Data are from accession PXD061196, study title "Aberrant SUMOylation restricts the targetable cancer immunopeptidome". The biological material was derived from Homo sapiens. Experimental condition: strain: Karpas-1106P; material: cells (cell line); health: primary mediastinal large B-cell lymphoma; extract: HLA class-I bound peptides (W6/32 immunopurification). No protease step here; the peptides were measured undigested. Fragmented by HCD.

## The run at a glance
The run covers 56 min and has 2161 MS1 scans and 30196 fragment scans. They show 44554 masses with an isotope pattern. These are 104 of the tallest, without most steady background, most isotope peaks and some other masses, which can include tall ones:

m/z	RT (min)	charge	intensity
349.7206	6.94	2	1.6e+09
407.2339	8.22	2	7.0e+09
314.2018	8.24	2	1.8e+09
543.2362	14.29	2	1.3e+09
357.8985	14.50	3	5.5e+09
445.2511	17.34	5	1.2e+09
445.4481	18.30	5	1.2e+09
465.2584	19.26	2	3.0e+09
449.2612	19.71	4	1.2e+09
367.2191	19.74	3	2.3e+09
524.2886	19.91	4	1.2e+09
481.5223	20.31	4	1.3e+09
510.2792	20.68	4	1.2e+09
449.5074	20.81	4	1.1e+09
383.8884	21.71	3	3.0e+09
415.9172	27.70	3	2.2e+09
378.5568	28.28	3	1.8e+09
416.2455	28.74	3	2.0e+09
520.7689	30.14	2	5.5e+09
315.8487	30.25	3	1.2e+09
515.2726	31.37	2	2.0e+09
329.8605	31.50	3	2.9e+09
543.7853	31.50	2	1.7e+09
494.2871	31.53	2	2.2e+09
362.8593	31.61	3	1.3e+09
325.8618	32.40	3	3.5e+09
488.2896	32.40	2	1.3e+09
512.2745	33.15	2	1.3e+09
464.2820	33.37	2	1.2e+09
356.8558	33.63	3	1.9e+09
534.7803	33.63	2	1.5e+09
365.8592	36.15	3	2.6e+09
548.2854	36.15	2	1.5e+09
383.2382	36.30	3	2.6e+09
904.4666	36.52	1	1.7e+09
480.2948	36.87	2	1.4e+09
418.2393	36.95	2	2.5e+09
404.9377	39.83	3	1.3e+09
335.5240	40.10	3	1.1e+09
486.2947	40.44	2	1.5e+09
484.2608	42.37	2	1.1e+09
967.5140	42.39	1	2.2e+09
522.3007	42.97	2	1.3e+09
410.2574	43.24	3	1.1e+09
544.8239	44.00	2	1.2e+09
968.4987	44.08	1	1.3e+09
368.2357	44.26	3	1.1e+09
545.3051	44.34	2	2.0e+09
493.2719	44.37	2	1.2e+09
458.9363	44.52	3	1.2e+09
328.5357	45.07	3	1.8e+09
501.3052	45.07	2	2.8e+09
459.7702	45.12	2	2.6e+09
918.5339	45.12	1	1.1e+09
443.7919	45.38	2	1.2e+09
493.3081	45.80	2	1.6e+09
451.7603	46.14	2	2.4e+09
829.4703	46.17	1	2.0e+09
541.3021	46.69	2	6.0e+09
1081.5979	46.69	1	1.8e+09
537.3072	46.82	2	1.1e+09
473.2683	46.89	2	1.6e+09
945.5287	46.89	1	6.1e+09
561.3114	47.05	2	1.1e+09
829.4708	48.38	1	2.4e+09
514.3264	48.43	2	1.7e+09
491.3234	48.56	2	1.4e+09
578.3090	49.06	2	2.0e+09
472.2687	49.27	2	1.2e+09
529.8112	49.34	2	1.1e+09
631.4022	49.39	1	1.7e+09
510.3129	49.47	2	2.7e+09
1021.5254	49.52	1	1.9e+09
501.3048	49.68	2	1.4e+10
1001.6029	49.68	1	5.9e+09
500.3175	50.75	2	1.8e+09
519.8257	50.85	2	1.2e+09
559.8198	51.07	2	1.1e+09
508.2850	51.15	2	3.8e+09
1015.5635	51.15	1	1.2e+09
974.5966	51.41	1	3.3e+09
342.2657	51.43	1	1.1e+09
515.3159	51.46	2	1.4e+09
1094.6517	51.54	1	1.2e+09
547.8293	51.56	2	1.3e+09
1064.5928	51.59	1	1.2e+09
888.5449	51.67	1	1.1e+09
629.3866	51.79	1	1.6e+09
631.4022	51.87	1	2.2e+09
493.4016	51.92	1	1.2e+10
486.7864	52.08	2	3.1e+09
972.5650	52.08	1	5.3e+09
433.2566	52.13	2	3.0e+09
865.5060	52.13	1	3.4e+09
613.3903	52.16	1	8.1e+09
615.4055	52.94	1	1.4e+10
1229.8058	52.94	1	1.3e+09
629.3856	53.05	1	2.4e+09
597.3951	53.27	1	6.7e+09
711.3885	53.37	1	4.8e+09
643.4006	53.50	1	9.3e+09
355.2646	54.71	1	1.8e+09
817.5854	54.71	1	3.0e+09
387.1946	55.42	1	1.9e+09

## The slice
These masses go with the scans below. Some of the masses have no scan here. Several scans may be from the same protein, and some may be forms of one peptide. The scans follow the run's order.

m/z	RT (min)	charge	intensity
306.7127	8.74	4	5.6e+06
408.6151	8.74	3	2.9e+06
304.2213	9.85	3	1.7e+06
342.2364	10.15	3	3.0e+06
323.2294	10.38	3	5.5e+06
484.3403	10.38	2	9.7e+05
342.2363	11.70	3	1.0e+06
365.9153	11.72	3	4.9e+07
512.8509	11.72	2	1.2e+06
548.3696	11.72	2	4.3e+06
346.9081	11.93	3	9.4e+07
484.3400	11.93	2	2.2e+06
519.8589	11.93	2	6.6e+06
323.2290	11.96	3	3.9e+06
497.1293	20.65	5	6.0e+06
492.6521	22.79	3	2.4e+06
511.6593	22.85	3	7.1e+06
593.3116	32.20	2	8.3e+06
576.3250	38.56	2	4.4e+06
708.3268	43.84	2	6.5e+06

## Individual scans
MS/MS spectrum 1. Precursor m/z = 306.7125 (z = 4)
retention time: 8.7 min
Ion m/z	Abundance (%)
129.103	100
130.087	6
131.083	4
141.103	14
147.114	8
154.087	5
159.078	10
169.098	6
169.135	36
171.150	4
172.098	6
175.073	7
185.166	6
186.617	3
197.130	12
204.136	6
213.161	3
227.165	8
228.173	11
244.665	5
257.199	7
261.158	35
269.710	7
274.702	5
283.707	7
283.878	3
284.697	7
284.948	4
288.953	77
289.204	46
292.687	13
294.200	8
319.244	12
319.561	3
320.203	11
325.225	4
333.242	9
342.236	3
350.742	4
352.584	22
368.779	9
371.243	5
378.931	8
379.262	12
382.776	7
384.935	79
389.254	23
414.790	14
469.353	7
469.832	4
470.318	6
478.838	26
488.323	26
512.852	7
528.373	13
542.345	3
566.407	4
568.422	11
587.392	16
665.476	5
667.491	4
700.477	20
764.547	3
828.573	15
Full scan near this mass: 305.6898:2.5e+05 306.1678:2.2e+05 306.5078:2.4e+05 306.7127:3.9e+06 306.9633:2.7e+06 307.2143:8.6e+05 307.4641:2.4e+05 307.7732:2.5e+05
Suggested sequence: APVKKLVVKGGK
Probability correct: 0.99
From: Large ribosomal subunit protein eL22 (RPL22, P35268)
Interpreted peaks: 147.114 y1 | 204.136 y2 | 261.158 y3 | 131.083 y3 2+ | 389.254 y4 | 488.323 y5 | 244.665 y5 2+ | 587.392 y6 | 294.200 y6 2+ | 700.477 y7 | 350.742 y7 2+ | 828.573 y8 | 414.790 y8 2+ | 478.838 y9 2+ | 319.561 y9 3+ | 528.373 y10 2+ | 352.584 y10 3+ | 384.935 y11 3+ | 288.953 y11 4+ | 169.098 b2 | 129.103 y1-H2O | 130.087 y1-NH3 | 371.243 y4-H2O | 186.617 y4-NH3 2+ | 141.103 a2 | 169.135 int(PV-CO) | 185.166 int(LV-CO) | 197.130 int(PV) | 213.161 int(LV) | 228.173 int(VK) | 257.199 int(KK) | 325.225 int(PVK) | 469.353 int(VKKL) | 566.407 int(PVKKL) | 665.476 int(PVKKLV) | 289.204 y11 4+ iso1

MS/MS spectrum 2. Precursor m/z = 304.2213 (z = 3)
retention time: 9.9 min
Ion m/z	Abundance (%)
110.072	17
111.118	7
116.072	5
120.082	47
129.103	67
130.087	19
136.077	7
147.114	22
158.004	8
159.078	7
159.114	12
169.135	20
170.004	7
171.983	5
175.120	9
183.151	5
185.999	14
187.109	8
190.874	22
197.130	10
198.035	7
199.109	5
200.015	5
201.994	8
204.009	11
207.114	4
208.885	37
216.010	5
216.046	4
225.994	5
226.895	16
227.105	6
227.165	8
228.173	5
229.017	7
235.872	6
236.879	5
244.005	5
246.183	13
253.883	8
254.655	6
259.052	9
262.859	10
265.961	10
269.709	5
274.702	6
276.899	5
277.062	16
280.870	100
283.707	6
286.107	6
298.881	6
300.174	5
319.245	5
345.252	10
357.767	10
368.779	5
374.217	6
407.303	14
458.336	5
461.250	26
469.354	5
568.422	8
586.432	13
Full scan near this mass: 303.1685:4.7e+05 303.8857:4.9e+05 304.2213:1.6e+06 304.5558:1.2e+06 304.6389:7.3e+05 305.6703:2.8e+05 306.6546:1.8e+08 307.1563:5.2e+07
Suggested sequence: PVKKLVVK
Probability correct: 0.99
From: Large ribosomal subunit protein eL22 (RPL22, P35268)
Interpreted peaks: 147.114 y1 | 246.183 y2 | 345.252 y3 | 458.336 y4 | 586.432 y5 | 357.767 y6 2+ | 407.303 y7 2+ | 197.130 b2 | 227.165 b4 2+ | 283.707 b5 2+ | 129.103 y1-H2O | 130.087 y1-NH3 | 228.173 y2-H2O | 274.702 b5-H2O 2+ | 169.135 a2

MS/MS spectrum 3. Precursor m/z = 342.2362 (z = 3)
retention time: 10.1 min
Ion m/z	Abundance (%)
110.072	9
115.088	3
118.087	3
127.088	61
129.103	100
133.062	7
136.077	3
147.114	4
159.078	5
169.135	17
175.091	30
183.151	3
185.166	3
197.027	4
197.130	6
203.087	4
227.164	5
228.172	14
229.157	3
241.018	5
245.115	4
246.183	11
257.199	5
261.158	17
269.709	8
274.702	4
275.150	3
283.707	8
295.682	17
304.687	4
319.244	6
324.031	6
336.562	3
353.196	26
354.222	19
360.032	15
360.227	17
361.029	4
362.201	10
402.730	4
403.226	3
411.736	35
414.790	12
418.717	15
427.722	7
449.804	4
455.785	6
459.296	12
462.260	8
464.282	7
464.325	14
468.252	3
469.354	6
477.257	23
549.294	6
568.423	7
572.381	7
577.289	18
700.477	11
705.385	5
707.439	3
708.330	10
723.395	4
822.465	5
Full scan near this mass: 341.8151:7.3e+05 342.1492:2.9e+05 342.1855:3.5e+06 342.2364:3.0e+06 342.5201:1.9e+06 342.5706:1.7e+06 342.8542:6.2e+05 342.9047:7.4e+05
Against scan 2, this peptide measures about 114.04 Da heavier. The peaks in common include that scan's b2, b4 2+ and b5 2+. Moved by the same mass: scan 2's y1 to 261.158 (y3 here), y2 to 360.227 (y4 here), y3 to 459.296 (y5 here), y4 to 572.381 (y6 here), y5 to 700.477 (y7 here).
Suggested sequence: PVKKLVVKGG
Probability correct: 0.99
From: Large ribosomal subunit protein eL22 (RPL22, P35268)
Interpreted peaks: 133.062 y2 | 261.158 y3 | 360.227 y4 | 459.296 y5 | 572.381 y6 | 700.477 y7 | 414.790 y8 2+ | 464.325 y9 2+ | 197.130 b2 | 227.164 b4 2+ | 283.707 b5 2+ | 274.702 b5-H2O 2+ | 169.135 a2 | 336.562 parent-NH3 3+

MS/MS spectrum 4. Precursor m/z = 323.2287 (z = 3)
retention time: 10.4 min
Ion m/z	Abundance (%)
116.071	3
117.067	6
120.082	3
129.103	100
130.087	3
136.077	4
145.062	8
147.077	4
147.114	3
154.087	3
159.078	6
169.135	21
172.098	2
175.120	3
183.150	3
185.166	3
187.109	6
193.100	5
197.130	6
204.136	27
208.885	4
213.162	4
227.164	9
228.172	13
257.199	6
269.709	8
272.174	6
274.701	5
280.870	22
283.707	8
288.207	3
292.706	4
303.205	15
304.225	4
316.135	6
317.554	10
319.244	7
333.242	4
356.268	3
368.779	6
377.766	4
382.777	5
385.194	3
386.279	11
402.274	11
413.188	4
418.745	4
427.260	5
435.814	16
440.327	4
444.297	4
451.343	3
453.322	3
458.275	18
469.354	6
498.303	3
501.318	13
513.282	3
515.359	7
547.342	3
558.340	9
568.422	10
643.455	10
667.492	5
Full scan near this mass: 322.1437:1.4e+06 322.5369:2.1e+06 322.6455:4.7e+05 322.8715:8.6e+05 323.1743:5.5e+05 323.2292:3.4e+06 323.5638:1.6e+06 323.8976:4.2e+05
Compared with scan 2, the neutral mass is about 57.02 Da heavier. Shared peaks include that scan's b2, b4 2+ and b5 2+. Shifted by that mass: scan 2's y1 to 204.136 (y2 here), y2 to 303.205 (y3 here), y3 to 402.274 (y4 here), y4 to 515.359 (y5 here), y5 to 643.455 (y6 here).
Suggested sequence: PVKKLVVKG
Probability correct: 0.99
From: Large ribosomal subunit protein eL22 (RPL22, P35268)
Interpreted peaks: 204.136 y2 | 303.205 y3 | 402.274 y4 | 515.359 y5 | 643.455 y6 | 386.279 y7 2+ | 435.814 y8 2+ | 197.130 b2 | 453.322 b4 | 227.164 b4 2+ | 283.707 b5 2+ | 333.242 b6 2+ | 382.777 b7 2+ | 187.109 y2-NH3 | 377.766 y7-NH3 2+ | 274.701 b5-H2O 2+ | 169.135 a2 | 317.554 parent-NH3 3+ | 356.268 int(VKK) | 440.327 int(KLVV) | 469.354 int(VKKL)

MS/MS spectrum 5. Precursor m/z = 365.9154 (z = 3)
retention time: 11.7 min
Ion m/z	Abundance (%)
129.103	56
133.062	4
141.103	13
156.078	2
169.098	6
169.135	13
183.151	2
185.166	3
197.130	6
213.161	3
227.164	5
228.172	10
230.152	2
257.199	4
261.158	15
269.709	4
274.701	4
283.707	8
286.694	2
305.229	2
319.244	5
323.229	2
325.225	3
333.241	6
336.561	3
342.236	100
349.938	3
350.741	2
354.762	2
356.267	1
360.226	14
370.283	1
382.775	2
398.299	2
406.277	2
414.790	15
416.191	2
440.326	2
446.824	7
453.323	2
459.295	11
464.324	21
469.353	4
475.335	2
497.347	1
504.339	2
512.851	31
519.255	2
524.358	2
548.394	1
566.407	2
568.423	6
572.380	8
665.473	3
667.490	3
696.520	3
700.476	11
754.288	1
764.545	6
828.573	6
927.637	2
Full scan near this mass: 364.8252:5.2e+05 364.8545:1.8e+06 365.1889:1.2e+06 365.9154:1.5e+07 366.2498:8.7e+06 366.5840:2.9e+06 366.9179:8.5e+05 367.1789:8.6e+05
Compared with scan 3, the neutral mass is about 71.04 Da heavier. Recurring here: scan 3's y2, y3, y4, y5, y6, y7, y8 2+ and y9 2+.
Suggested sequence: APVKKLVVKGG
Probability correct: 0.99
From: Large ribosomal subunit protein eL22 (RPL22, P35268)
Interpreted peaks: 133.062 y2 | 261.158 y3 | 360.226 y4 | 459.295 y5 | 230.152 y5 2+ | 572.380 y6 | 286.694 y6 2+ | 700.476 y7 | 350.741 y7 2+ | 828.573 y8 | 414.790 y8 2+ | 927.637 y9 | 464.324 y9 2+ | 512.851 y10 2+ | 342.236 y10 3+ | 169.098 b2 | 524.358 b5 | 406.277 y8-NH3 2+ | 504.339 y10-NH3 2+ | 141.103 a2 | 325.225 int(PVK) | 356.267 int(VKK) | 370.283 int(KKL) | 440.326 int(KLVV) | 453.323 int(PVKK) | 469.353 int(VKKL) | 566.407 int(PVKKL) | 665.473 int(PVKKLV)

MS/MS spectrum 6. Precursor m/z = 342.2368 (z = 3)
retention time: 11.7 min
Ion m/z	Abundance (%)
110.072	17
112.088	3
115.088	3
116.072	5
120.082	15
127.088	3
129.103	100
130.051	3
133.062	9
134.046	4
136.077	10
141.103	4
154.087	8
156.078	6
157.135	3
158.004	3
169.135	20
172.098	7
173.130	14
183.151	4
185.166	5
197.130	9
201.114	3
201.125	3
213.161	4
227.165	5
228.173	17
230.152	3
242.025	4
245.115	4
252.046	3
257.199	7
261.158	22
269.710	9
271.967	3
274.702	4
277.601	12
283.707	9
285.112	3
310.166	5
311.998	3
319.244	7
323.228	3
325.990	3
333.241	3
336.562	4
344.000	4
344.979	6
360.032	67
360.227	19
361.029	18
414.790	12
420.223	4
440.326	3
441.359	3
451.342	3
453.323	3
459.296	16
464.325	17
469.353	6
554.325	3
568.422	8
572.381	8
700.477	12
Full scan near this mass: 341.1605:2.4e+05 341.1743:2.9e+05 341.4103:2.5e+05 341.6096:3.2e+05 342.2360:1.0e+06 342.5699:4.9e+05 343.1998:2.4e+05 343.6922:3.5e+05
Same precursor as scan 3, but 2 min later. The peaks in common include scan 3's y2, y3, y4, y5, y6, y7, y8 2+ and y9 2+.
Suggested sequence: PVKKLVVKGG
Probability correct: 0.99
From: Large ribosomal subunit protein eL22 (RPL22, P35268)
Interpreted peaks: 133.062 y2 | 261.158 y3 | 360.227 y4 | 459.296 y5 | 230.152 y5 2+ | 572.381 y6 | 700.477 y7 | 414.790 y8 2+ | 464.325 y9 2+ | 197.130 b2 | 453.323 b4 | 227.165 b4 2+ | 283.707 b5 2+ | 333.241 b6 2+ | 274.702 b5-H2O 2+ | 169.135 a2 | 336.562 parent-NH3 3+ | 440.326 int(KLVV) | 469.353 int(VKKL)

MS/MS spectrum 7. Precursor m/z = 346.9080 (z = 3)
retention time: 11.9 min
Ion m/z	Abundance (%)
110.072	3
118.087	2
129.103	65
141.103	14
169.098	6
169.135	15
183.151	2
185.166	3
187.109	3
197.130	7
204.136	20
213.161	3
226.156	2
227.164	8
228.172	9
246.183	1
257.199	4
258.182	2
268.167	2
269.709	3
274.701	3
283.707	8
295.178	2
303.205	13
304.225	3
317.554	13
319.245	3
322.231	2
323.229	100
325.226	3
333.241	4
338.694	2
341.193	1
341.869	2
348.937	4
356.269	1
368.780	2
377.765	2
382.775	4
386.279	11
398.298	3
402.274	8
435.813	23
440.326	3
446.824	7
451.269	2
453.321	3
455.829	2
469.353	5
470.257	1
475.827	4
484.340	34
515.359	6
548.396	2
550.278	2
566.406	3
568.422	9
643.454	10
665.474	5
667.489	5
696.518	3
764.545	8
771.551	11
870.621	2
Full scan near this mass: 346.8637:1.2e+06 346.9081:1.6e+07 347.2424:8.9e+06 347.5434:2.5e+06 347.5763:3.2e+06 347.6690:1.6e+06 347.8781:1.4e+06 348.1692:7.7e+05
Relative to scan 5, the neutral mass is about 57.02 Da lighter. The peaks in common include scan 5's b2. Shifted by that mass, divided by the ion's charge: that scan's y3 to 204.136 (y2 here), y4 to 303.205 (y3 here), y5 to 402.274 (y4 here), y6 to 515.359 (y5 here), y6 2+ to 258.182 (y5 2+ here).
Suggested sequence: APVKKLVVKG
Probability correct: 0.99
From: Large ribosomal subunit protein eL22 (RPL22, P35268)
Interpreted peaks: 204.136 y2 | 303.205 y3 | 402.274 y4 | 515.359 y5 | 258.182 y5 2+ | 643.454 y6 | 322.231 y6 2+ | 771.551 y7 | 386.279 y7 2+ | 870.621 y8 | 435.813 y8 2+ | 484.340 y9 2+ | 323.229 y9 3+ | 169.098 b2 | 268.167 b3 | 187.109 y2-NH3 | 377.765 y7-NH3 2+ | 475.827 y9-NH3 2+ | 141.103 a2 | 325.226 int(PVK) | 356.269 int(VKK) | 440.326 int(KLVV) | 453.321 int(PVKK) | 469.353 int(VKKL) | 566.406 int(PVKKL) | 665.474 int(PVKKLV)

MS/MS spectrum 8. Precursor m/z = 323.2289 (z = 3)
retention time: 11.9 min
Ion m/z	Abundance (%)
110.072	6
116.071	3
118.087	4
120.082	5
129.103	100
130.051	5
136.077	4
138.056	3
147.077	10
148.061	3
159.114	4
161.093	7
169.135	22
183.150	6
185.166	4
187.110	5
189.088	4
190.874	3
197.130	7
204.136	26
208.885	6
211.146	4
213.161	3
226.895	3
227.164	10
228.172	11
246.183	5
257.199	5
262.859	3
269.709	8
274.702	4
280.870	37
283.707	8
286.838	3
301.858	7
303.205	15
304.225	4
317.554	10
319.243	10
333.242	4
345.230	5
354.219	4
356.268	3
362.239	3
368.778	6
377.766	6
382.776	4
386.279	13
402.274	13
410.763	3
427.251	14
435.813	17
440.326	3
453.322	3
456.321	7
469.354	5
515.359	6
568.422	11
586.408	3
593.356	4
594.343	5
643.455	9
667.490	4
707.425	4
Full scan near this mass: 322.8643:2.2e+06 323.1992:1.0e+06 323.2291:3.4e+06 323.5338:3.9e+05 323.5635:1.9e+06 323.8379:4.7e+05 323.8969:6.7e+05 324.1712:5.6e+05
Same precursor as scan 4, but 2 min later. Recurring here: scan 4's b7 2+, y2, y3, y4, y5, y6, y7 2+ and y8 2+.
Suggested sequence: PVKKLVVKG
Probability correct: 0.99
From: Large ribosomal subunit protein eL22 (RPL22, P35268)
Interpreted peaks: 204.136 y2 | 303.205 y3 | 402.274 y4 | 515.359 y5 | 643.455 y6 | 386.279 y7 2+ | 435.813 y8 2+ | 197.130 b2 | 453.322 b4 | 227.164 b4 2+ | 283.707 b5 2+ | 333.242 b6 2+ | 382.776 b7 2+ | 187.110 y2-NH3 | 377.766 y7-NH3 2+ | 274.702 b5-H2O 2+ | 169.135 a2 | 317.554 parent-NH3 3+ | 356.268 int(VKK) | 440.326 int(KLVV) | 469.354 int(VKKL)

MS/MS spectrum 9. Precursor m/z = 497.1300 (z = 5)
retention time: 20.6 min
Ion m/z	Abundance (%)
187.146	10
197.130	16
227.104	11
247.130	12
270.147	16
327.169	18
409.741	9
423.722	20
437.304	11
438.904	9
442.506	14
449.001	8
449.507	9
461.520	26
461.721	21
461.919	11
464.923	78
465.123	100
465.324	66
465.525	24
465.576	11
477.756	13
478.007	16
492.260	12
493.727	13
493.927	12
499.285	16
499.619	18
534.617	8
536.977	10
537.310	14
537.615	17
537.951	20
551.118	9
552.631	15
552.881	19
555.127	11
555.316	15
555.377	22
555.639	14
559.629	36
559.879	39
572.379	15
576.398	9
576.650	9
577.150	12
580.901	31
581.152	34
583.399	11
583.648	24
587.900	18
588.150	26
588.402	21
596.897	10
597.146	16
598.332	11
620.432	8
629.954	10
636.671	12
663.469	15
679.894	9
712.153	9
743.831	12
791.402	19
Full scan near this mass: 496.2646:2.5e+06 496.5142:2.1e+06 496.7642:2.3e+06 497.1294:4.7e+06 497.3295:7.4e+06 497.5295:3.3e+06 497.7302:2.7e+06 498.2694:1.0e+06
Suggested sequence: PVKKLVVKGGKKKKQVLKFTLD
Probability correct: 0.60
Close rivals: anything else, probability 0.40
From: Large ribosomal subunit protein eL22 (RPL22, P35268), if the peptide is right
Interpreted peaks: 247.130 y2 | 197.130 b2 | 620.432 b17 3+ | 712.153 b19 3+ | 409.741 y7-NH3 2+ | 493.727 parent-NH3 5+ | 493.927 parent-NH3 5+ iso1

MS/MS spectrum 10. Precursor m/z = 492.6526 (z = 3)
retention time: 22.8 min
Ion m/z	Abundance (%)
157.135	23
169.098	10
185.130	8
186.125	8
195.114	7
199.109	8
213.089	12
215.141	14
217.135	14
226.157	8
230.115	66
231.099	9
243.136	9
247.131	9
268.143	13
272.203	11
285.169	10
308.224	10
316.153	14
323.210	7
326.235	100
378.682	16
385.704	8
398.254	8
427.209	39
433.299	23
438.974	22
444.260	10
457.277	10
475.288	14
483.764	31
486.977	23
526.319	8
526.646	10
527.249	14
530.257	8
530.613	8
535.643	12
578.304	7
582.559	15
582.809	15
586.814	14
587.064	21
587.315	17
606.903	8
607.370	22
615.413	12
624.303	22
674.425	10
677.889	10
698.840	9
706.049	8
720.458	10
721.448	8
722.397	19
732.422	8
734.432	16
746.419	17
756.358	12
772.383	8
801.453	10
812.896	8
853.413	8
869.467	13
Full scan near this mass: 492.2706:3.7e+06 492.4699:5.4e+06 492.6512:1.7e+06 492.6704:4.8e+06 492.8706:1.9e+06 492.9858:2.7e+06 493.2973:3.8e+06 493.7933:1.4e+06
Suggested sequence: not identified

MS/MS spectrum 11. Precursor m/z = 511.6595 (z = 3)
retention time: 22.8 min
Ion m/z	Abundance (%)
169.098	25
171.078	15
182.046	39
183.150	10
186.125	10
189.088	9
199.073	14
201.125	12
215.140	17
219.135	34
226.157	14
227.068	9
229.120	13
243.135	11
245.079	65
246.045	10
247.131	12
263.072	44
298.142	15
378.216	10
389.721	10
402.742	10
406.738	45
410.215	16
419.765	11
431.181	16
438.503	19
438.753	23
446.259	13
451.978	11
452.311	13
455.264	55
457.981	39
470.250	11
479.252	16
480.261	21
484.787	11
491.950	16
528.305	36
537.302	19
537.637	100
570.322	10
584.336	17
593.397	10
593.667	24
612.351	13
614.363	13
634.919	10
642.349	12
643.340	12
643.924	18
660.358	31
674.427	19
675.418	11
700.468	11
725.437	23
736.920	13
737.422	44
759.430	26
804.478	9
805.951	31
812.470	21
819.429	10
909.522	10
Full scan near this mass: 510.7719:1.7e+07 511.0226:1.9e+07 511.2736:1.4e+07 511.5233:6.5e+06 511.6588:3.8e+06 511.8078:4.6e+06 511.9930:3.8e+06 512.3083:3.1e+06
Suggested sequence: GKKKKQVLKFTLD
Probability correct: 0.50
Close rivals: anything else, probability 0.50
From: Large ribosomal subunit protein eL22 (RPL22, P35268), if the peptide is right
Interpreted peaks: 247.131 y2 | 674.427 y11 2+ | 186.125 b2 | 593.397 b10 2+ | 643.924 b11 2+ | 700.468 b12 2+ | 229.120 y2-H2O | 169.098 b2-NH3 | 634.919 b11-H2O 2+

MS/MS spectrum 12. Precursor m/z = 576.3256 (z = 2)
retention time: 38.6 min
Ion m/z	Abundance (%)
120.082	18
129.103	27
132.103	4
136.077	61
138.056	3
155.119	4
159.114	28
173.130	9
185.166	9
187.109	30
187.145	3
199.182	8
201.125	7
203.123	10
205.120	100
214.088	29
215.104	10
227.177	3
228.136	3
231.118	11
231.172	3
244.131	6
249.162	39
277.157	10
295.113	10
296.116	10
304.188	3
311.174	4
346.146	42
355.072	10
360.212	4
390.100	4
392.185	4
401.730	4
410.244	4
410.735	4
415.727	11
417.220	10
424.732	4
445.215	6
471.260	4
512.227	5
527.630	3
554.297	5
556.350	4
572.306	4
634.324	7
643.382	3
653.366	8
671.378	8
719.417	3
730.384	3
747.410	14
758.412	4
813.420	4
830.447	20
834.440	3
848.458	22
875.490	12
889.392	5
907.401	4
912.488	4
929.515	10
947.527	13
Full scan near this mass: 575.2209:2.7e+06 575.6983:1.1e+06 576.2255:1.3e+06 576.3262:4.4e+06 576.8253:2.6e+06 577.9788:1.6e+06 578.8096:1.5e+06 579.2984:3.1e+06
Suggested sequence: YLDKNLTVSV
Probability correct: 0.99
From: Complement C4-A (C4A, P0C0L4) (or a close relative)
Interpreted peaks: 205.120 y2 | 304.188 y3 | 875.490 y8 | 277.157 b2 | 392.185 b3 | 634.324 b5 | 747.410 b6 | 848.458 b7 | 424.732 b7 2+ | 947.527 b8 | 187.109 y2-H2O | 730.384 b6-NH3 | 830.447 b7-H2O | 415.727 b7-H2O 2+ | 929.515 b8-H2O | 249.162 a2 | 719.417 a6 | 173.130 int(TV-CO) | 201.125 int(TV) | 228.136 int(NL) | 244.131 int(DK) | 471.260 int(LDKN) | 136.077 immonium Y

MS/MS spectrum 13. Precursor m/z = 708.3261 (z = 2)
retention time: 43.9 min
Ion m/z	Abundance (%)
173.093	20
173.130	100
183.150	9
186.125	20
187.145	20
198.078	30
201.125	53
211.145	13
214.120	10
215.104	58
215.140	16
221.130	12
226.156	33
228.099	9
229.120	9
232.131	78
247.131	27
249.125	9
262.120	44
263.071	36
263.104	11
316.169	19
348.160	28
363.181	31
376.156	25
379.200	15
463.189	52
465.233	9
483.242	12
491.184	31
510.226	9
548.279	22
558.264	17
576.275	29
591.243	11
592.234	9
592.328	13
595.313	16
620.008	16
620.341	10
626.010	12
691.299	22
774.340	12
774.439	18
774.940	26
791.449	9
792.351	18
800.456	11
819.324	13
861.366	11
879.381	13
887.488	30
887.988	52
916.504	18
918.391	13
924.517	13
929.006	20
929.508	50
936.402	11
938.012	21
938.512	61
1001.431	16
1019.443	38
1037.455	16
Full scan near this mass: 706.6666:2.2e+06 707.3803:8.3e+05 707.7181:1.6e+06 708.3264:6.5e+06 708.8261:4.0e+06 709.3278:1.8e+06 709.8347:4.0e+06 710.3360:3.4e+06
Suggested sequence: TVM(+15.99)DIDTSGTFNV
Probability correct: 0.99
From: Peroxisomal 2,4-dienoyl-CoA reductase [(3E)-enoyl-CoA-producing] (DECR2, Q9NUI1)
Interpreted peaks: 232.131 y2 | 379.200 y3 | 201.125 b2 | 348.160 b3 | 463.189 b4 | 576.275 b5 | 691.299 b6 | 792.351 b7 | 879.381 b8 | 936.402 b9 | 1037.455 b10 | 214.120 y2-H2O | 215.104 y2-NH3 | 558.264 b5-H2O | 774.340 b7-H2O | 861.366 b8-H2O | 918.391 b9-H2O | 1019.443 b10-H2O | 173.130 a2 | 548.279 a5 | 376.156 int(M(+15.99)DI) | 491.184 int(M(+15.99)DID)

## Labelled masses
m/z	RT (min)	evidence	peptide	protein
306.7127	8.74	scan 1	APVKKLVVKGGK	RPL22
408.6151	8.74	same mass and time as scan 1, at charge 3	APVKKLVVKGGK	RPL22
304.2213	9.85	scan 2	PVKKLVVK	RPL22
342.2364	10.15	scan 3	PVKKLVVKGG	RPL22
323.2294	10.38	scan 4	PVKKLVVKG	RPL22
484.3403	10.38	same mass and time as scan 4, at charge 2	PVKKLVVKG	RPL22
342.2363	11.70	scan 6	PVKKLVVKGG	RPL22
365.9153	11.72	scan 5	APVKKLVVKGG	RPL22
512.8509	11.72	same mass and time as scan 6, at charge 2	PVKKLVVKGG	RPL22
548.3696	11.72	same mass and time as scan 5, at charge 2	APVKKLVVKGG	RPL22
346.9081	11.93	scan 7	APVKKLVVKG	RPL22
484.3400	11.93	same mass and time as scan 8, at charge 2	PVKKLVVKG	RPL22
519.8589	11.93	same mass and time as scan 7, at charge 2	APVKKLVVKG	RPL22
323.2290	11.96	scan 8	PVKKLVVKG	RPL22
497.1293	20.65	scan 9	PVKKLVVKGGKKKKQVLKFTLD (uncertain)	RPL22, if the peptide is right
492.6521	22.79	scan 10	unknown	-
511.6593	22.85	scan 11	GKKKKQVLKFTLD (only a guess)	RPL22, if the peptide is right
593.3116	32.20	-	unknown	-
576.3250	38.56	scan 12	YLDKNLTVSV	C4A (or a close relative)
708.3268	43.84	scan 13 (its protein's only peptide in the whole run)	TVM(+15.99)DIDTSGTFNV	DECR2 (rests on one peptide)

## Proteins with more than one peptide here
- Scans 1, 2, 3, 4, 5, 6, 7 and 8: 6 peptides of Large ribosomal subunit protein eL22 (RPL22, P35268). These scans cover residues 2-13 of its 128 residues. Scans 9 and 11 may belong here too.